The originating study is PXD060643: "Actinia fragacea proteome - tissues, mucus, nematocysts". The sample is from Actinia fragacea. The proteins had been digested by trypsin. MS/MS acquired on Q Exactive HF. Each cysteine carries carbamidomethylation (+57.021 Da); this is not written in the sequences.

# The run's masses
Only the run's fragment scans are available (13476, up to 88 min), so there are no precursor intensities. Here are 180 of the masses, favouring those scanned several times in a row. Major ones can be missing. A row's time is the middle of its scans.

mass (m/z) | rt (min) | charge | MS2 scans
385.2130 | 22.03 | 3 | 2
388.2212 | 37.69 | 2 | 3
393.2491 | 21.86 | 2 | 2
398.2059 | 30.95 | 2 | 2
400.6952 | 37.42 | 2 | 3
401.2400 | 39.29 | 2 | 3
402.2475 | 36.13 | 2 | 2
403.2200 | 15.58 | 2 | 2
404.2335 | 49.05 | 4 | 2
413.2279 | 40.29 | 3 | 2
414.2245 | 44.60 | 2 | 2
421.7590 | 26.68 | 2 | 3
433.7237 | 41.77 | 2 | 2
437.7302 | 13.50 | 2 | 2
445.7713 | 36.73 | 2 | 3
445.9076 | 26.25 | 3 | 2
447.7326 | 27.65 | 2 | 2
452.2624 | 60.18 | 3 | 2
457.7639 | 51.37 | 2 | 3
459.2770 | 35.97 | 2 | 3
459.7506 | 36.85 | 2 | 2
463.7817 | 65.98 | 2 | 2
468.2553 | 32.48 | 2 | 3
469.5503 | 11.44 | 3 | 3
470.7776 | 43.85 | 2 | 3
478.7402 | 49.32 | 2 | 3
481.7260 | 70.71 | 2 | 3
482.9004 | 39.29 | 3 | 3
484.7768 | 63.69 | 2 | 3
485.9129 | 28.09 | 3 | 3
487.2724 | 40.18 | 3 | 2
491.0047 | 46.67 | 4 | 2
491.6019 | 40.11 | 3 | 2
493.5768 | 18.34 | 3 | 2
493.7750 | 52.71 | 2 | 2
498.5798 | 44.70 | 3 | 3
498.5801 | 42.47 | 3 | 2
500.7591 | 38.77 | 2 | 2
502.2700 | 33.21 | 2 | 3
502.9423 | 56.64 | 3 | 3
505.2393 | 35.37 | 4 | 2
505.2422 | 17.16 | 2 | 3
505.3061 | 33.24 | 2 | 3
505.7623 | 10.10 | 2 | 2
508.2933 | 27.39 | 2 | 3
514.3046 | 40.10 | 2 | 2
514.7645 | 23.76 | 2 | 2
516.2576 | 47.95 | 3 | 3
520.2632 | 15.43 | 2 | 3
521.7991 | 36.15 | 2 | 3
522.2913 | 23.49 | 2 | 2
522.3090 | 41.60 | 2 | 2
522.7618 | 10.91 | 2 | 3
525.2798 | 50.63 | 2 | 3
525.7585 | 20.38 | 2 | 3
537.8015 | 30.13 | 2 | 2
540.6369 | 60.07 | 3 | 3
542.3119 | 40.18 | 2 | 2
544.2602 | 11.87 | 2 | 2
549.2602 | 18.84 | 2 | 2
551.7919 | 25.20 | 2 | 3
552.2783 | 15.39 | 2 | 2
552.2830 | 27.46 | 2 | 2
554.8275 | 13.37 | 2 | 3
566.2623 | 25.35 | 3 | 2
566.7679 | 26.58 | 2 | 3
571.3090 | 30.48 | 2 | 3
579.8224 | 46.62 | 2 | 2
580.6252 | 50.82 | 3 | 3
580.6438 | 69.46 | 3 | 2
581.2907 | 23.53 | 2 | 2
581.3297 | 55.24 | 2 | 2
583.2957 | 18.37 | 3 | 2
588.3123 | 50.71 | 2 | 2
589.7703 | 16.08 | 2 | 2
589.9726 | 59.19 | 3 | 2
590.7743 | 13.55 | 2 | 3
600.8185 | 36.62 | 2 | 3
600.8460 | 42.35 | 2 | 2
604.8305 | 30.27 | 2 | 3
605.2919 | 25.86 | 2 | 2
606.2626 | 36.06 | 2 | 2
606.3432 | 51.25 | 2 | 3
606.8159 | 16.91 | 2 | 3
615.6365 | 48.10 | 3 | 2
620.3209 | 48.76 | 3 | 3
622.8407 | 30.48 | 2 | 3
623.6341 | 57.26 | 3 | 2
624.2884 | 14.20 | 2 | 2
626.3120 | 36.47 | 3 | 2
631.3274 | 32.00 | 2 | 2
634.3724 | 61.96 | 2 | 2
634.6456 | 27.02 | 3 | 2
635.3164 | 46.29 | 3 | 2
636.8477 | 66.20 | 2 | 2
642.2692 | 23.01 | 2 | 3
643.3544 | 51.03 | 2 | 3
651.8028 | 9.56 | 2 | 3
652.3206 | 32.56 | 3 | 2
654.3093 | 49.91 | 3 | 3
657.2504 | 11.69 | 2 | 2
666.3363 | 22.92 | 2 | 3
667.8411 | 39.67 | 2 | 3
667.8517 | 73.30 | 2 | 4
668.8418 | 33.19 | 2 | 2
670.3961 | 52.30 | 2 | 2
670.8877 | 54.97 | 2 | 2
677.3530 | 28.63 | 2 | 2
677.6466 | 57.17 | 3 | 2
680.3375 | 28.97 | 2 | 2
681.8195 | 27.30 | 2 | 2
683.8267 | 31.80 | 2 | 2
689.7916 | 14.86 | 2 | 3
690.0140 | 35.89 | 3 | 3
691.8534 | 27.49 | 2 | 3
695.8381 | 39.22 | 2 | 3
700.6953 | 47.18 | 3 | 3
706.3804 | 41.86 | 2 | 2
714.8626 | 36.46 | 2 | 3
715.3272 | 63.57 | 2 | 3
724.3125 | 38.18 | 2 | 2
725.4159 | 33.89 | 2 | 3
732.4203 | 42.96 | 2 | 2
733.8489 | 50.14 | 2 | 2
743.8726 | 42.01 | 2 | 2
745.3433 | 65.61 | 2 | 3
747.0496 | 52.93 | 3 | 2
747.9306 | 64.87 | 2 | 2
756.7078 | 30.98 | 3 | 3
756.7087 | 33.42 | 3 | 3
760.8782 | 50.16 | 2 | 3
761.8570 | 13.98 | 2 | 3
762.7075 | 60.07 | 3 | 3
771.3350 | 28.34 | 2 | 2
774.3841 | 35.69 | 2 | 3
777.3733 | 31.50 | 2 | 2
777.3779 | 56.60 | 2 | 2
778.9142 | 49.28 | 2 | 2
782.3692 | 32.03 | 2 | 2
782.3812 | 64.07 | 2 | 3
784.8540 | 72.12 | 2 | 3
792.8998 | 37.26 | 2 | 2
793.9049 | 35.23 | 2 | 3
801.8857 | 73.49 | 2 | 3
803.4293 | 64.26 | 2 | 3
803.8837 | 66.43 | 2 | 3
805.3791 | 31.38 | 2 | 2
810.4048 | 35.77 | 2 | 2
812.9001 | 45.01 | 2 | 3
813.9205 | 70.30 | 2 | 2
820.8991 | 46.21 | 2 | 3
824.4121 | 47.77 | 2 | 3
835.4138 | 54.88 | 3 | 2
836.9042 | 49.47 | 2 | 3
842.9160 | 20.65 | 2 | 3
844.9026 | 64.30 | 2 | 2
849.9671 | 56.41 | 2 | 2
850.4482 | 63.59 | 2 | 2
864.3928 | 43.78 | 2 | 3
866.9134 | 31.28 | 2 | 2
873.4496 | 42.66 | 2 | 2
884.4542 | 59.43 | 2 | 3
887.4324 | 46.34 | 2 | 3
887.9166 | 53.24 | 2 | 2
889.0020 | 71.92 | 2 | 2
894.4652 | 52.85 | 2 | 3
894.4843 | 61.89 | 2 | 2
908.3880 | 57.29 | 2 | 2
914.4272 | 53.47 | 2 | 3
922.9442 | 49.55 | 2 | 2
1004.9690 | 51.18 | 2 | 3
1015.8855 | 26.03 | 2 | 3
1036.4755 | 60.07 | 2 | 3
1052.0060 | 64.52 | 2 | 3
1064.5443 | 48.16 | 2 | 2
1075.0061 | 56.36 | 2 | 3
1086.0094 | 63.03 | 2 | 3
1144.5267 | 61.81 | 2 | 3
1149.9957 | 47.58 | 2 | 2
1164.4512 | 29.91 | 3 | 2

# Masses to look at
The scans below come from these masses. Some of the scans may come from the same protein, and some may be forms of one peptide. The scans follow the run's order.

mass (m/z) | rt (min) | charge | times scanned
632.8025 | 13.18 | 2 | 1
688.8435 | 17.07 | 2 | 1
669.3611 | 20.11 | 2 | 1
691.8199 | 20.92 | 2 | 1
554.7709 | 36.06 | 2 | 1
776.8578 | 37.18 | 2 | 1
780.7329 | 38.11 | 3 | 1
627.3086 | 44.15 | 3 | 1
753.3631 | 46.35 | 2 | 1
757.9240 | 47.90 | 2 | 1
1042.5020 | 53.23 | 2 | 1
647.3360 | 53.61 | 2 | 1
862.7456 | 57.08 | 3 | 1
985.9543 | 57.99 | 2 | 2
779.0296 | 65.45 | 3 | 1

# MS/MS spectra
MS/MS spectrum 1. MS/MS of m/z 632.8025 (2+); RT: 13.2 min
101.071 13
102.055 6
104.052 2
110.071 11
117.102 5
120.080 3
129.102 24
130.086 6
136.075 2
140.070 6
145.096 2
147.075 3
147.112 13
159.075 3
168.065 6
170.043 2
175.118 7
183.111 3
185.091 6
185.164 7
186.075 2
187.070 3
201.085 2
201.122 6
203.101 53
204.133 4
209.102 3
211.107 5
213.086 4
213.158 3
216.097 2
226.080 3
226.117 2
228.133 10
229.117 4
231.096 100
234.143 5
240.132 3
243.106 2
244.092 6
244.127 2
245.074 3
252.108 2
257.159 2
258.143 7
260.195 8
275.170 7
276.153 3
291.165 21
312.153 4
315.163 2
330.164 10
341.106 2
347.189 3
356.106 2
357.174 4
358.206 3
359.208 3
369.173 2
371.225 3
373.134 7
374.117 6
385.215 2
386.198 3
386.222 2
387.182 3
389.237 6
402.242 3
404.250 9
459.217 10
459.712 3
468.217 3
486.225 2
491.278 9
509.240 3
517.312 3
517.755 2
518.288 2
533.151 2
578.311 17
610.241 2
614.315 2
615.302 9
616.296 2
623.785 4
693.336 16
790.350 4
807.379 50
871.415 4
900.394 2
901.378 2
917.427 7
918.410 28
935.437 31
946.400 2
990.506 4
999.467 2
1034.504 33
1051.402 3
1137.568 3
Hits: {"TEVQNDSSLGSK": "99%"}
From: Pyruvate kinase (LOC116300021, A0A6P8I9C5, Actinia tenebrosa)
Matched peaks:
101.071 imm(Q)
102.055 imm(E)
129.102 y1-H2O
130.086 y1-NH3
147.112 y1
183.111 SL-H2O internal
201.122 SL internal
203.101 a2
211.107 EV-H2O internal
213.086 b2-H2O
228.133 VQ internal
229.117 EV internal
231.096 b2
234.143 y2
240.132 SLG-H2O internal
243.106 QN internal
258.143 SLG internal
291.165 y3
312.153 b3-H2O
330.164 b3
357.174 EVQ internal
404.250 y4
459.217 y9-H2O²⁺
459.712 y9-NH3²⁺
468.217 y9²⁺
491.278 y5
509.240 y10-NH3²⁺
517.755 y10²⁺
578.311 y6
693.336 y7
790.350 y8-NH3
807.379 y8
917.427 y9-H2O
918.410 y9-NH3
935.437 y9
1034.504 y10

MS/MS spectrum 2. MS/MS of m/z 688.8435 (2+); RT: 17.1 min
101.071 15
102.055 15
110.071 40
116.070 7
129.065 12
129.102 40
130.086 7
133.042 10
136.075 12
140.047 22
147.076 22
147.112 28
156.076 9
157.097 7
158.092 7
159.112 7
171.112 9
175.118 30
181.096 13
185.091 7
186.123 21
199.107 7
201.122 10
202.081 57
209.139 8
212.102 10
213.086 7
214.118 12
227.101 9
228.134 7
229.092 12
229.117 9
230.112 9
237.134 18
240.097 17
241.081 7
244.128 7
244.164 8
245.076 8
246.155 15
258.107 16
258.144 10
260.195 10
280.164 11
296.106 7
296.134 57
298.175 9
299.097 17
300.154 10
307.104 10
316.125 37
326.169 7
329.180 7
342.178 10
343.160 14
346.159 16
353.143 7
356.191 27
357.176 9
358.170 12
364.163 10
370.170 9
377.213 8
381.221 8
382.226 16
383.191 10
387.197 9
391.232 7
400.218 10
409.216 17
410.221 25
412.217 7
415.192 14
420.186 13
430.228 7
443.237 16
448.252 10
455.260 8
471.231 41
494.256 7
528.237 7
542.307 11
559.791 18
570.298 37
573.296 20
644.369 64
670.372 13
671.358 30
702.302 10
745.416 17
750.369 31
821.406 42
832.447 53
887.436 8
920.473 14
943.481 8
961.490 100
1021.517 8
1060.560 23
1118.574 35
Hits: {"EQPTVAGATSTASR as its M+1 isotope": "90%"}
From: Plexin domain-containing protein 1-like isoform X1 (LOC116293249, A0A6P8HND1, Actinia tenebrosa)
Matched peaks:
101.071 imm(Q)
102.055 a1
158.092 y1-NH3
175.118 y1
230.112 a2
240.097 b2-H2O
241.081 b2-NH3
258.107 b2
559.791 y12²⁺
750.369 y8
821.406 y9
920.473 y10
1021.517 y11
1118.574 y12

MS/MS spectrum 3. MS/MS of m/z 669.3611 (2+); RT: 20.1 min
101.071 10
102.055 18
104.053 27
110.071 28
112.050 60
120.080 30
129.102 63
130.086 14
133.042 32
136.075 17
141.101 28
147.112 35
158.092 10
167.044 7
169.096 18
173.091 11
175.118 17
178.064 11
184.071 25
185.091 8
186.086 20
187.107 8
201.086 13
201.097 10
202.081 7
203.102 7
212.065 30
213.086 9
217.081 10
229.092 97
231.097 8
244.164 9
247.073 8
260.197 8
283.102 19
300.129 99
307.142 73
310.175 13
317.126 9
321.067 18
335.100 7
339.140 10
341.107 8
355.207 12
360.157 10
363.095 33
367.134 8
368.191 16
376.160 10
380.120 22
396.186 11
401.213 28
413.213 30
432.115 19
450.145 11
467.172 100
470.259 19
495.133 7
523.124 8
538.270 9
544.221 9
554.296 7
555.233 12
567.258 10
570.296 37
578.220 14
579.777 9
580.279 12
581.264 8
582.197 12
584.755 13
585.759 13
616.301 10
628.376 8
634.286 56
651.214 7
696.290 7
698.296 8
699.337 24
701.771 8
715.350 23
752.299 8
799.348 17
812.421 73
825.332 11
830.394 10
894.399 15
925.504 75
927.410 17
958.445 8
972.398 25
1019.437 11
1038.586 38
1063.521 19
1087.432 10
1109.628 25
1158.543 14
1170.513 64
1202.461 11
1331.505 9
Hits: {"NNALILENTHAK": "99%"}
From: Nucleoprotein TPR-like isoform X1 (LOC116308293, A0A6P8J3F4, Actinia tenebrosa)
Matched peaks:
102.055 imm(E)
110.071 imm(H)
129.102 y1-H2O
130.086 y1-NH3
147.112 y1
201.097 a2
212.065 b2-NH3
229.092 b2
283.102 b3-NH3
300.129 b3
355.207 y3
396.186 b4-NH3
413.213 b4
470.259 ILEN internal
570.296 y5
699.337 y6
812.421 y7
925.504 y8
1038.586 y9
1109.628 y10

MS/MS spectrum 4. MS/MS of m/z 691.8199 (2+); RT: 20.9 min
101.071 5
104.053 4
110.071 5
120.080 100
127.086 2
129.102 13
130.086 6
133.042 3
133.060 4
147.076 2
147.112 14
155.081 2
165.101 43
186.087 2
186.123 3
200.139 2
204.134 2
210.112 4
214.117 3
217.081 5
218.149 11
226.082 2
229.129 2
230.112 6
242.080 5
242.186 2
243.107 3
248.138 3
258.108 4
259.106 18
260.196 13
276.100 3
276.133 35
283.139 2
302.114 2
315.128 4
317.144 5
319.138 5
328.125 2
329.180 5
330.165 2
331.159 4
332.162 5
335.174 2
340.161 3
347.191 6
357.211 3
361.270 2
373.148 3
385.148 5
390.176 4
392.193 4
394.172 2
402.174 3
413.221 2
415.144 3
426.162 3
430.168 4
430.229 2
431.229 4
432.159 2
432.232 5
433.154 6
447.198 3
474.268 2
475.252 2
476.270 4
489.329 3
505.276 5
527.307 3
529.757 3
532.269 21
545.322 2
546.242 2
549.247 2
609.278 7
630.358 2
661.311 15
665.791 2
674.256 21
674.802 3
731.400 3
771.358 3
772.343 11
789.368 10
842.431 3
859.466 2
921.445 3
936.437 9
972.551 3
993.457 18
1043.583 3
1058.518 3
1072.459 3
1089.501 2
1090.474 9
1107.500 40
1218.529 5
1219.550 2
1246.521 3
Hits: {"FQNGFQEGQEAK": "99%"}
From: Ribosomal protein L37 (LOC116297128, A0A6P8I926, Actinia tenebrosa)
Matched peaks:
101.071 imm(Q)
120.080 imm(F)
129.102 y1-H2O
130.086 y1-NH3
147.112 y1
186.087 GQ internal
200.139 y2-H2O
218.149 y2
230.112 QE-CO internal
243.107 QN internal
248.138 a2
258.108 QE internal
259.106 b2-NH3
276.133 b2
315.128 QEG internal
319.138 NGF internal
329.180 y3-H2O
330.165 y3-NH3
331.159 y6²⁺
347.191 y3
373.148 b3-NH3
390.176 b3
430.168 b4-NH3
447.198 b4
475.252 y4
532.269 y5
609.278 y11-H2O²⁺
661.311 y6
771.358 y7-H2O
772.343 y7-NH3
789.368 y7
936.437 y8
993.457 y9
1090.474 y10-NH3
1107.500 y10

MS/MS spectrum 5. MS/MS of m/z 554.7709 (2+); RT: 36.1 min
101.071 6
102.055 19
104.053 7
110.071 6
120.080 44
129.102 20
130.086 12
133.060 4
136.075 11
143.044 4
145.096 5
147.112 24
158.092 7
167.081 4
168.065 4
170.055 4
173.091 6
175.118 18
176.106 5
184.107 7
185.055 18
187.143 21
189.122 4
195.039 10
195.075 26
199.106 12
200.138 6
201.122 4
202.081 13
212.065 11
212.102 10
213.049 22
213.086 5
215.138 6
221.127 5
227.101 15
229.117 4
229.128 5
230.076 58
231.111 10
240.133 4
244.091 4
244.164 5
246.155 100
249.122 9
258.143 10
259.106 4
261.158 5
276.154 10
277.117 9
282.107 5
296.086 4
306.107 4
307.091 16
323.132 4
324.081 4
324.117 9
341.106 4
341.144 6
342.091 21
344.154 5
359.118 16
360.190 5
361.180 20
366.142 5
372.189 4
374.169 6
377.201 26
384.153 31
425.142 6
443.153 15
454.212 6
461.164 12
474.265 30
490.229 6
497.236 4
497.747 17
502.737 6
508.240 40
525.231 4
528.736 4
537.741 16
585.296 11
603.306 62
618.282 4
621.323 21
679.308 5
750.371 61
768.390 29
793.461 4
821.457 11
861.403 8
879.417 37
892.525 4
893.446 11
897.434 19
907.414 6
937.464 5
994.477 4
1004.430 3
Hits: {"NPEFLMTEK": "99%"}
From: Uncharacterized protein LOC116303290 (LOC116303290, A0A6P8IQW9, Actinia tenebrosa)
Matched peaks:
102.055 imm(E)
104.053 imm(M)
120.080 imm(F)
129.102 y1-H2O
130.086 y1-NH3
147.112 y1
184.107 a2
195.075 b2-NH3
212.102 b2
258.143 y2-H2O
276.154 y2
323.132 b3-H2O
324.117 b3-NH3
341.144 b3
374.169 PEF internal
377.201 y3
490.229 y4-H2O
497.747 y8²⁺
508.240 y4
621.323 y5
768.390 y6
879.417 y7-H2O
897.434 y7
994.477 y8

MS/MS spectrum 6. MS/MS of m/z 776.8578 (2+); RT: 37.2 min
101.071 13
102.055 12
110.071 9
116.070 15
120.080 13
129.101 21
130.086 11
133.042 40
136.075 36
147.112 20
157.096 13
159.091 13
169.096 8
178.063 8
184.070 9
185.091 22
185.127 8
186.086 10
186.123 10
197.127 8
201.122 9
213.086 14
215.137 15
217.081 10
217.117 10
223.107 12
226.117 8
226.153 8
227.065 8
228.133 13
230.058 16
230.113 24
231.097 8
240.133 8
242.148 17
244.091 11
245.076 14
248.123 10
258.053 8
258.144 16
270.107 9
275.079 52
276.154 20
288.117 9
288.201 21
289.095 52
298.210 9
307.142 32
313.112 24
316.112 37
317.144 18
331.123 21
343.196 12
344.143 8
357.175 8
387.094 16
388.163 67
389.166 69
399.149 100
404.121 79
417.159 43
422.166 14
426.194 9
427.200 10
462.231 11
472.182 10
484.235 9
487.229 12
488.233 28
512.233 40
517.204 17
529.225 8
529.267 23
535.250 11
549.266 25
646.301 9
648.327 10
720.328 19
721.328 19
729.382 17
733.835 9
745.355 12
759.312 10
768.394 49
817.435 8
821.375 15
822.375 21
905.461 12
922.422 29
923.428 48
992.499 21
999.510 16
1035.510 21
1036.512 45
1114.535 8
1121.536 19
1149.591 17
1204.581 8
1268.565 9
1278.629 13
Hits: {"CNELLTTGQLDCK as its M+1 isotope": "90%"}
From: Uncharacterized protein LOC116294269 (LOC116294269, A0A6P8HYE6, Actinia tenebrosa)
Matched peaks:
101.071 imm(Q)
102.055 imm(E)
129.101 y1-H2O
130.086 y1-NH3
133.042 a1
147.112 y1
258.053 b2-NH3
275.079 b2
307.142 y2
387.094 b3-NH3
404.121 b3
422.166 y3
517.204 b4
535.250 y4
720.328 y6
721.328 y6 iso1
821.375 y7
822.375 y7 iso1
922.422 y8
923.428 y8 iso1
1035.510 y9
1036.512 y9 iso1

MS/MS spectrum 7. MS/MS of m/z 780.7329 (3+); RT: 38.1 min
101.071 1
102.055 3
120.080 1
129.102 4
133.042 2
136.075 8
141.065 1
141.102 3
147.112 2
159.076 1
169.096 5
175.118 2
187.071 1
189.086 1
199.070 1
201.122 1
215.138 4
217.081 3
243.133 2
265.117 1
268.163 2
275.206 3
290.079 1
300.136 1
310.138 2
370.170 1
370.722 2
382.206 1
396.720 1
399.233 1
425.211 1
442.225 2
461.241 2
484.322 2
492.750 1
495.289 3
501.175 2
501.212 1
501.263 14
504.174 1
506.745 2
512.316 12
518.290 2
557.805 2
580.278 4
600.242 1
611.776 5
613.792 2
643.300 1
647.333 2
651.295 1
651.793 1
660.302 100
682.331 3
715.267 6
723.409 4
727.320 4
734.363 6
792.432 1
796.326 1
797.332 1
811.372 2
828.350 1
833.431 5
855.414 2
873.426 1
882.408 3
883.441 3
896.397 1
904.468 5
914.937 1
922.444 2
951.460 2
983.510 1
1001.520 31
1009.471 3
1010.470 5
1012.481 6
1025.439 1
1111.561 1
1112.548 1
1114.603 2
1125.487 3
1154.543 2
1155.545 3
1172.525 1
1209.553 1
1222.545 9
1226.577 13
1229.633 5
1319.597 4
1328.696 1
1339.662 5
Hits: {"KGVNLPNCEVDLPAVSEQDKK": "99%"}
From: Pyruvate kinase (LOC116300021, A0A6P8I9C5, Actinia tenebrosa)
Matched peaks:
101.071 imm(Q)
102.055 imm(E)
129.102 y1-H2O
133.042 imm(C(cam))
147.112 y1
169.096 b2-NH3
268.163 b3-NH3
275.206 y2
382.206 b4-NH3
399.233 b4
442.225 b8²⁺
484.322 a5
492.750 y9-NH3²⁺
495.289 b5-NH3
501.175 PNCE internal
501.263 y9²⁺
504.174 CEVD internal
506.745 b9²⁺
512.316 b5
518.290 y4
557.805 y10²⁺
600.242 PNCEV internal
613.792 b11²⁺
647.333 y5
715.267 PNCEVD internal
723.409 b7
734.363 y6
833.431 y7
883.441 b8
904.468 y8
914.937 y16²⁺
983.510 y9-H2O
1001.520 y9
1012.481 b9
1114.603 y10
1209.553 b11-NH3
1226.577 b11
1229.633 y11
1328.696 y12
1339.662 b12

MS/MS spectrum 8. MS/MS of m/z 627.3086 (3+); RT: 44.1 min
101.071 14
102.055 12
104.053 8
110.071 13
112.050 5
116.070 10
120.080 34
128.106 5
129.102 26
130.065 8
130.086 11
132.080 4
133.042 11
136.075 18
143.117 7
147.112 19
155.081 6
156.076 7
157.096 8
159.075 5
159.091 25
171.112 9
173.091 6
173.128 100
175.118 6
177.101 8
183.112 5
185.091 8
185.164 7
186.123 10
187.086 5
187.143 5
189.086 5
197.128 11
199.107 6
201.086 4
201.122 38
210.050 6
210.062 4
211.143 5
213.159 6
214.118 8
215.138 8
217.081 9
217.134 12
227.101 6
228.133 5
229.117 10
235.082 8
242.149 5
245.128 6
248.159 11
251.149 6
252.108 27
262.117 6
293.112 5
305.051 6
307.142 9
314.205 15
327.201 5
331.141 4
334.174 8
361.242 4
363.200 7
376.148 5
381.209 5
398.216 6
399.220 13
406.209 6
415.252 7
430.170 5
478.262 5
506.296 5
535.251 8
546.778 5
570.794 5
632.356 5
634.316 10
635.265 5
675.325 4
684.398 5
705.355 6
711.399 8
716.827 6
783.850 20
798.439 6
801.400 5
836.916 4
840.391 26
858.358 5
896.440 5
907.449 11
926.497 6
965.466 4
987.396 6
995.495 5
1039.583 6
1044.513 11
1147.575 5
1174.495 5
Hits: {"TVLGCTGFHGDCLTLTK": "99%"}
From: Proteasome subunit beta (LOC116289169, A0A6P8H9Q8, Actinia tenebrosa)
Matched peaks:
110.071 imm(H)
116.070 y2-NH3²⁺
120.080 imm(F)
129.102 y1-H2O
130.086 y1-NH3
133.042 imm(C(cam))
147.112 y1
173.128 a2
183.112 b2-H2O
201.122 b2
248.159 y2
314.205 b3
331.141 LGC internal
361.242 y3
675.325 y12²⁺
783.850 y14²⁺
840.391 y15²⁺
907.449 y8
1044.513 y9

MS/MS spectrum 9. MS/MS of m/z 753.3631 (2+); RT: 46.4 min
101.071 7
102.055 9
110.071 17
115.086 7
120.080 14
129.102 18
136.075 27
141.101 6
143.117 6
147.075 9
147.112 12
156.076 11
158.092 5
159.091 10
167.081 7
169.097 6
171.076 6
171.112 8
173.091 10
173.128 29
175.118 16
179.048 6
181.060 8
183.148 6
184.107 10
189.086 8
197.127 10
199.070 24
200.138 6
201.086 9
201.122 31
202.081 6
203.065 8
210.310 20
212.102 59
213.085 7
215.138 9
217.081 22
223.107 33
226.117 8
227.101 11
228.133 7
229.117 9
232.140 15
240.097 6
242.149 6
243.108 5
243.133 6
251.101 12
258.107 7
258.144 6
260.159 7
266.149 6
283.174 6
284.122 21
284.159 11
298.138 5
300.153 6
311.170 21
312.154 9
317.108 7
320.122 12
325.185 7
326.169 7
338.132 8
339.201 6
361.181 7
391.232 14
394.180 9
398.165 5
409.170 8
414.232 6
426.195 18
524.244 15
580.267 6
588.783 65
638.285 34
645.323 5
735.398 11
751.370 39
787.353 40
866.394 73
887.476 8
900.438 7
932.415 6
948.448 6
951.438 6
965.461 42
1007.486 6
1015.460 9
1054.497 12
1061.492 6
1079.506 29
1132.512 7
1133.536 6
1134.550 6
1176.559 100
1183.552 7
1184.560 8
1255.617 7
Hits: {"ESLPNVDINYEGR": "99%"}
From: Active breakpoint cluster region-related protein-like (LOC116293972, A0A6P8HXE2, Actinia tenebrosa)
Matched peaks:
102.055 a1
136.075 imm(Y)
158.092 y1-NH3
173.128 SL-CO internal
175.118 y1
184.107 PN-CO internal
189.086 a2
199.070 b2-H2O
200.138 IN-CO internal
201.122 SL internal
212.102 PN internal
217.081 b2
228.133 IN internal
229.117 DI internal
232.140 y2
311.170 PNV internal
312.154 b3-H2O
325.185 LPN internal
361.181 y3
426.195 PNVD internal
524.244 y4
580.267 y10-NH3²⁺
588.783 y10²⁺
638.285 y5
645.323 y11²⁺
751.370 y6
866.394 y7
965.461 y8
1061.492 y9-H2O
1079.506 y9
1176.559 y10

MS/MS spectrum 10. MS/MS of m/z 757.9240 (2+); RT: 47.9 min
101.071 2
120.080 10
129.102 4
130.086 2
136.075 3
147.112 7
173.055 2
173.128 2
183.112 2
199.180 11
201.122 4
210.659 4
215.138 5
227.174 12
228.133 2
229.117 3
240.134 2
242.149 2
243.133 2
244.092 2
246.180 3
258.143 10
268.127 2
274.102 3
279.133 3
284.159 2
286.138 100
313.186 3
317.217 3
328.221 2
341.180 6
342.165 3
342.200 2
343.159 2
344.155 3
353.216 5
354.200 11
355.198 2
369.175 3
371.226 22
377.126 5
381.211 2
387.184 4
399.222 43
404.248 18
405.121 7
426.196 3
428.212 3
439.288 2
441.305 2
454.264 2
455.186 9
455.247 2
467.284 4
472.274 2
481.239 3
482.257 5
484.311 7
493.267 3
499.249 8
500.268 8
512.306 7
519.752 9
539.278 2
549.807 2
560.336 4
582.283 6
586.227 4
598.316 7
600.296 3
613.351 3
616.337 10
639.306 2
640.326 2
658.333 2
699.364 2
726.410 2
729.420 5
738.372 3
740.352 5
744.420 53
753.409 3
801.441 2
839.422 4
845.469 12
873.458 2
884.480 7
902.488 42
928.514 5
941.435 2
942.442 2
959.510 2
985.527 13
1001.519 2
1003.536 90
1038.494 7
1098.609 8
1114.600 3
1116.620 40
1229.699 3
Hits: {"GDLLITGTPSGVSAVK": "99%"}
From: Oxaloacetate tautomerase FAHD1, mitochondrial (LOC116303444, A0A6P8IP75, Actinia tenebrosa)
Matched peaks:
129.102 y1-H2O
130.086 y1-NH3
147.112 y1
173.055 b2
199.180 LL-CO internal
201.122 DL-CO internal
215.138 IT internal
227.174 LL internal
229.117 DL internal
246.180 y2
258.143 a3
268.127 b3-H2O
286.138 b3
317.217 y3
328.221 LIT internal
341.180 PSGV internal
342.200 DLL internal
343.159 GTPS internal
371.226 a4
381.211 b4-H2O
399.222 b4
404.248 y4
428.212 PSGVS internal
441.305 LLIT internal
484.311 a5
493.267 y11-H2O²⁺
499.249 PSGVSA internal
512.306 b5
549.807 y12-H2O²⁺
560.336 y6
613.351 b6
726.410 y8-H2O
744.420 y8
753.409 b8-H2O
845.469 y9
884.480 y10-H2O
902.488 y10
985.527 y11-H2O
1003.536 y11
1098.609 y12-H2O
1116.620 y12
1229.699 y13

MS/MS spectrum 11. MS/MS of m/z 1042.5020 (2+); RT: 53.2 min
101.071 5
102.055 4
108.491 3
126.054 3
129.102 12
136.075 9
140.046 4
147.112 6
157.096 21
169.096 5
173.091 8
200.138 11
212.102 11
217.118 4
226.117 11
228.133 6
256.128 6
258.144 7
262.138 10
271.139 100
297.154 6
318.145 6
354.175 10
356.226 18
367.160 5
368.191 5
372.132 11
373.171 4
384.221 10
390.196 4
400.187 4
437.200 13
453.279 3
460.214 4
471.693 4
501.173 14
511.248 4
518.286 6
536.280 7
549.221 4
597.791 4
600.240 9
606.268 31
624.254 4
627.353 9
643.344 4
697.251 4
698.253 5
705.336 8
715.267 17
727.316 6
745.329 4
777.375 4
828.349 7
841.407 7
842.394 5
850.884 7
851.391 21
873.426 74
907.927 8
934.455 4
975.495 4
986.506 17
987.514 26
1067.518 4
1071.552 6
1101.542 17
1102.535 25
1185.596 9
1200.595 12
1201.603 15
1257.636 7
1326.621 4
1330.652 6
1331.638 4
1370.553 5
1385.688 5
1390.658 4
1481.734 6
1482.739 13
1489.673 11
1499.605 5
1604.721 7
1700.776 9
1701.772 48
Hits: {"GVNLPNCEVDLPAVSEQDK": "99%"}
From: Pyruvate kinase (LOC116300021, A0A6P8I9C5, Actinia tenebrosa)
Matched peaks:
101.071 imm(Q)
102.055 imm(E)
129.102 a2
147.112 y1
157.096 b2
258.144 AVS internal
262.138 y2
271.139 b3
356.226 a4
372.132 PNC internal
373.171 y3-NH3
384.221 b4
390.196 y3
501.173 PNCE internal
600.240 PNCEV internal
606.268 y5
705.336 y6
715.267 PNCEVD internal
850.884 y15²⁺
873.426 y8
986.506 y9
1101.542 y10
1200.595 y11
1201.603 y11 iso1
1489.673 y13
1700.776 y15

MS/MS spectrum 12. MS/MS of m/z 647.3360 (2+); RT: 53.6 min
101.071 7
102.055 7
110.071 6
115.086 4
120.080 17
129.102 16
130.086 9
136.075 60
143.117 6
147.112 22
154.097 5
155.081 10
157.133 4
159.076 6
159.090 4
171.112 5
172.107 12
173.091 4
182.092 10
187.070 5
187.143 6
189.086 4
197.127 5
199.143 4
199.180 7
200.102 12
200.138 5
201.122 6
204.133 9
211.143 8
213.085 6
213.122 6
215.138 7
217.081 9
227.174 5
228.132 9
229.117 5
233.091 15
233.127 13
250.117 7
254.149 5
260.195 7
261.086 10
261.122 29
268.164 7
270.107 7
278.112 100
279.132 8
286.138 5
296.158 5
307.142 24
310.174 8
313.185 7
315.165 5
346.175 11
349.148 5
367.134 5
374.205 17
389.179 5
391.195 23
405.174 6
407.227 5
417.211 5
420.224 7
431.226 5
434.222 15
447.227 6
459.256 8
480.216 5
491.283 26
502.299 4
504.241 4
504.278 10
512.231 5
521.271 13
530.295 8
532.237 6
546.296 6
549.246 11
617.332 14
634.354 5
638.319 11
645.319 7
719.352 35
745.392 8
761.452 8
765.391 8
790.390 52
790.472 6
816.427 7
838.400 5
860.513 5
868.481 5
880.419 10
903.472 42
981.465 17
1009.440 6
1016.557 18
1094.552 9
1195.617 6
Hits: {"YNILAGLDTEGK": "99%"}
From: Proteasome subunit beta (LOC116289169, A0A6P8H9Q8, Actinia tenebrosa)
Matched peaks:
102.055 imm(E)
129.102 y1-H2O
130.086 y1-NH3
136.075 imm(Y)
147.112 y1
204.133 y2
250.117 a2
261.086 b2-NH3
278.112 b2
286.138 GLD internal
315.165 y3-H2O
391.195 b3
434.222 y4
504.278 b4
549.246 y5
719.352 y7
790.390 y8
903.472 y9
1016.557 y10

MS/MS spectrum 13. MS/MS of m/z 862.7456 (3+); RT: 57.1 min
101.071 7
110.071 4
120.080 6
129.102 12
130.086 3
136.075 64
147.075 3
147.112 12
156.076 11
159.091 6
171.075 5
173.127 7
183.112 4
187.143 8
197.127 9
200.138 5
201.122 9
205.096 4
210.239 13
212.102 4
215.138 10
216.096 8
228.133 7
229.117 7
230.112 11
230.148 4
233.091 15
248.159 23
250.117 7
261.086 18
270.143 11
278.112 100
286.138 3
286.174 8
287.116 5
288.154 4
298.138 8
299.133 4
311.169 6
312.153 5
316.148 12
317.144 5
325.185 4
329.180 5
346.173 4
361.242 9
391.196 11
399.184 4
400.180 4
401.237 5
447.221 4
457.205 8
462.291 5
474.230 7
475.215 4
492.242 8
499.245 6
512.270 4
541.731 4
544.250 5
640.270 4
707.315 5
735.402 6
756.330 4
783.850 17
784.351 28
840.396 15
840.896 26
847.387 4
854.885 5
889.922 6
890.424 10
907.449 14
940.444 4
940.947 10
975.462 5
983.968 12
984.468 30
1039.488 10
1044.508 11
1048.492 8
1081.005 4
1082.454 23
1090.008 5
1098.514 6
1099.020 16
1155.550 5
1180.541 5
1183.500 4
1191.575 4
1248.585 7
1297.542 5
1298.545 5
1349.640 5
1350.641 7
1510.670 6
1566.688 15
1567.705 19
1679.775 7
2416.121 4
Relative to scan 8, the neutral mass is about 706.31 Da heavier. Recurring here: that scan's y1, y2, y3, y9 and y14²⁺. Shifted by that mass: scan 8's b2 to 907.449 (b8 here).
Hits: {"YNLTQSTVLGCTGFHGDCLTLTK": "99%"}
From: Proteasome subunit beta (LOC116289169, A0A6P8H9Q8, Actinia tenebrosa)
Matched peaks:
101.071 imm(Q)
110.071 imm(H)
120.080 imm(F)
129.102 y1-H2O
130.086 y1-NH3
136.075 imm(Y)
147.112 y1
173.127 TV-CO internal
183.112 TV-H2O internal
187.143 LT-CO internal
197.127 LT-H2O internal
200.138 NL-CO internal
201.122 TV internal
205.096 GF internal
212.102 TQ-H2O internal
215.138 LT internal
216.096 QS internal
228.133 NL internal
230.112 TQ internal
230.148 y2-H2O
248.159 y2
250.117 a2
261.086 b2-NH3
270.143 STV-H2O internal
278.112 b2
288.154 STV internal
299.133 TQS-H2O internal
311.169 NLT-H2O internal
317.144 TQS internal
329.180 NLT internal
361.242 y3
391.196 b3
401.237 STVL internal
462.291 y4
474.230 b4-H2O
475.215 b4-NH3
492.242 b4
735.402 y6
783.850 y14²⁺
784.351 y14²⁺ iso1
840.396 b15²⁺
840.896 b15²⁺ iso1
889.922 y16²⁺
890.424 b8-NH3
907.449 b8
940.444 y17²⁺
975.462 y18-NH3²⁺
983.968 y18²⁺
1039.488 y19-NH3²⁺
1044.508 y9
1090.008 y20-NH3²⁺
1098.514 y20²⁺
1191.575 y10
1248.585 y11
1349.640 y12
1350.641 y12 iso1
1566.688 y14
1679.775 b15

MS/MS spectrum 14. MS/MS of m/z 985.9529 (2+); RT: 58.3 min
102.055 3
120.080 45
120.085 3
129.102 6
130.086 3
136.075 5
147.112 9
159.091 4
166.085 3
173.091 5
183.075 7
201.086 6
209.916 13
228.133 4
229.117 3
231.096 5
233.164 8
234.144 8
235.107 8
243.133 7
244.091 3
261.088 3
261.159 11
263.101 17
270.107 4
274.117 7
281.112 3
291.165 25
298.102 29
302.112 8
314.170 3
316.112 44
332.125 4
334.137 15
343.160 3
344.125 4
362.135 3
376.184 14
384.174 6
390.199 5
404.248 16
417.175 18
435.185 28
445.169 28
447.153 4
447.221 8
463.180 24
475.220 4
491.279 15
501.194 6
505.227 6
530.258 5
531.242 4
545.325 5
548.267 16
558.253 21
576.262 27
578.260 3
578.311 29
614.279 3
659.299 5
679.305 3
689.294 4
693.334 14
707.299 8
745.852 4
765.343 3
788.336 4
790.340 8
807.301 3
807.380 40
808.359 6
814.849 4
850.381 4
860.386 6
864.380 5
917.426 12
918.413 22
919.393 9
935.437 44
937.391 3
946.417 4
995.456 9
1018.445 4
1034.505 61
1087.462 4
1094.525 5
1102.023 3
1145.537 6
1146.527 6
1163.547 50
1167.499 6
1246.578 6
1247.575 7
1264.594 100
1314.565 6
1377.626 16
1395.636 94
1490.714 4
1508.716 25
Compared with scan 1, the neutral mass is about 706.30 Da heavier. Recurring here: that scan's y3, y4, y5, y6, y7, y8, y9 and y10. Shifted by that mass: scan 1's b2 to 937.391 (b8 here).
Hits: {"EADFLMTEVQNDSSLGSK": "99%"}
From: Pyruvate kinase (LOC116300021, A0A6P8I9C5, Actinia tenebrosa)
Matched peaks:
102.055 a1
120.080 imm(F)
129.102 y1-H2O
130.086 y1-NH3
147.112 y1
173.091 a2
183.075 b2-H2O
201.086 b2
228.133 VQ internal
229.117 EV internal
231.096 TE internal
233.164 FL-CO internal
234.144 y2
235.107 DF-CO internal
261.159 FL internal
263.101 DF internal
291.165 y3
298.102 b3-H2O
316.112 b3
334.137 ADF internal
344.125 MTE-H2O internal
362.135 MTE internal
376.184 DFL internal
404.248 y4
435.185 a4
445.169 b4-H2O
447.221 ADFL internal
463.180 b4
475.220 LMTE internal
491.279 y5
548.267 a5
558.253 b5-H2O
576.262 b5
578.311 y6
679.305 a6
689.294 b6-H2O
693.334 y7
707.299 b6
745.852 y14-H2O²⁺
790.340 b7-H2O
807.380 y8
917.426 y9-H2O
918.413 y9-NH3
935.437 y9
937.391 b8
1018.445 b9-H2O
1034.505 y10
1145.537 y11-H2O
1163.547 y11
1246.578 y12-H2O
1247.575 y12-NH3
1264.594 y12
1377.626 y13-H2O
1395.636 y13
1490.714 y14-H2O
1508.716 y14

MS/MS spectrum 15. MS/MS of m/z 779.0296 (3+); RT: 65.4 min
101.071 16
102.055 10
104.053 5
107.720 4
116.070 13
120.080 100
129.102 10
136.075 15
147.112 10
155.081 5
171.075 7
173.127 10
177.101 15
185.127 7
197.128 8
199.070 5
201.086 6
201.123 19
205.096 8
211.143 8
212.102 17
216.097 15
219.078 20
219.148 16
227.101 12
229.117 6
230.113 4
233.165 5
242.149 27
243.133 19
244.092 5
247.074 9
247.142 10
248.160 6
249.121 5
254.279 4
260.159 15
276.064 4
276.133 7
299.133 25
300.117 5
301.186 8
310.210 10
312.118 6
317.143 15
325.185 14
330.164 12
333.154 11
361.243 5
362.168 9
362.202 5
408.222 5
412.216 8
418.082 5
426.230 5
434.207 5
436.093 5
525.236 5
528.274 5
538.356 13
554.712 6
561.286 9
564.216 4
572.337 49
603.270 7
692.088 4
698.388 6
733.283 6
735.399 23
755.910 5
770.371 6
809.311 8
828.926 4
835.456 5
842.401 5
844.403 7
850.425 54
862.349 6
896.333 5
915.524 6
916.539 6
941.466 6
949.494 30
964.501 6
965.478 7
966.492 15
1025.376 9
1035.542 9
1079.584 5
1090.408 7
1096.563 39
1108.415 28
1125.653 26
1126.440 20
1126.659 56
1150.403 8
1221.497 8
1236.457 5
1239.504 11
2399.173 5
Hits: {"DMFDKGDSETIFVDYPNITK": "99%"}
From: Pyruvate kinase (LOC116300021, A0A6P8I9C5, Actinia tenebrosa)
Matched peaks:
102.055 imm(E)
104.053 imm(M)
116.070 y2-NH3²⁺
120.080 imm(F)
129.102 y1-H2O
136.075 imm(Y)
147.112 y1
219.078 a2
247.074 b2
248.160 y2
325.185 PNI internal
361.243 y3
362.168 FVD internal
362.202 TIF internal
426.230 PNIT internal
525.236 FVDY internal
554.712 b10-H2O²⁺
572.337 y5
735.399 y6
809.311 b7
850.425 y7
896.333 b8
949.494 y8
1025.376 b9
1096.563 y9
1108.415 b10-H2O
1126.440 b10
1221.497 b11-H2O
1239.504 b11

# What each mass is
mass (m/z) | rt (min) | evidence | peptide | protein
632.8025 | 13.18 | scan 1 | TEVQNDSSLGSK | Pyruvate kinase (A0A6P8I9C5)
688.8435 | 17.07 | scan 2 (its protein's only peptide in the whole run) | EQPTVAGATSTASR as its M+1 isotope | Plexin domain-containing protein 1-like isoform X1 (A0A6P8HND1) (rests on one peptide)
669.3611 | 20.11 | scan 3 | NNALILENTHAK | Nucleoprotein TPR-like isoform X1 (A0A6P8J3F4)
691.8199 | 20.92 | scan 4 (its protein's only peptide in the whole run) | FQNGFQEGQEAK | Ribosomal protein L37 (A0A6P8I926) (rests on one peptide)
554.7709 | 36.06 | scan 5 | NPEFLMTEK | Uncharacterized protein LOC116303290 (A0A6P8IQW9)
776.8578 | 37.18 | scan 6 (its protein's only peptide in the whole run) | CNELLTTGQLDCK as its M+1 isotope | Uncharacterized protein LOC116294269 (A0A6P8HYE6) (rests on one peptide)
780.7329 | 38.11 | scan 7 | KGVNLPNCEVDLPAVSEQDKK | Pyruvate kinase (A0A6P8I9C5)
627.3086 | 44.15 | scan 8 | TVLGCTGFHGDCLTLTK | Proteasome subunit beta (A0A6P8H9Q8)
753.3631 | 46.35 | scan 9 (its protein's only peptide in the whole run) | ESLPNVDINYEGR | Active breakpoint cluster region-related protein-like (A0A6P8HXE2) (rests on one peptide)
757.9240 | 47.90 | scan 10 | GDLLITGTPSGVSAVK | Oxaloacetate tautomerase FAHD1, mitochondrial (A0A6P8IP75)
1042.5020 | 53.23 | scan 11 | GVNLPNCEVDLPAVSEQDK | Pyruvate kinase (A0A6P8I9C5)
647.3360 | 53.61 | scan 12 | YNILAGLDTEGK | Proteasome subunit beta (A0A6P8H9Q8)
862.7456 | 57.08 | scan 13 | YNLTQSTVLGCTGFHGDCLTLTK | Proteasome subunit beta (A0A6P8H9Q8)
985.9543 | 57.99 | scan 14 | EADFLMTEVQNDSSLGSK | Pyruvate kinase (A0A6P8I9C5)
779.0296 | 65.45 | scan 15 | DMFDKGDSETIFVDYPNITK | Pyruvate kinase (A0A6P8I9C5)

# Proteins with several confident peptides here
- Scans 1, 7, 11, 14 and 15: 5 peptides of Pyruvate kinase (LOC116300021, A0A6P8I9C5, Actinia tenebrosa). These scans cover residues 145-164 and 187-225 of its 553 residues.
- Scans 8, 12 and 13: 3 peptides of Proteasome subunit beta (LOC116289169, A0A6P8H9Q8, Actinia tenebrosa). These scans cover residues 60-82 and 123-134 of its 228 residues.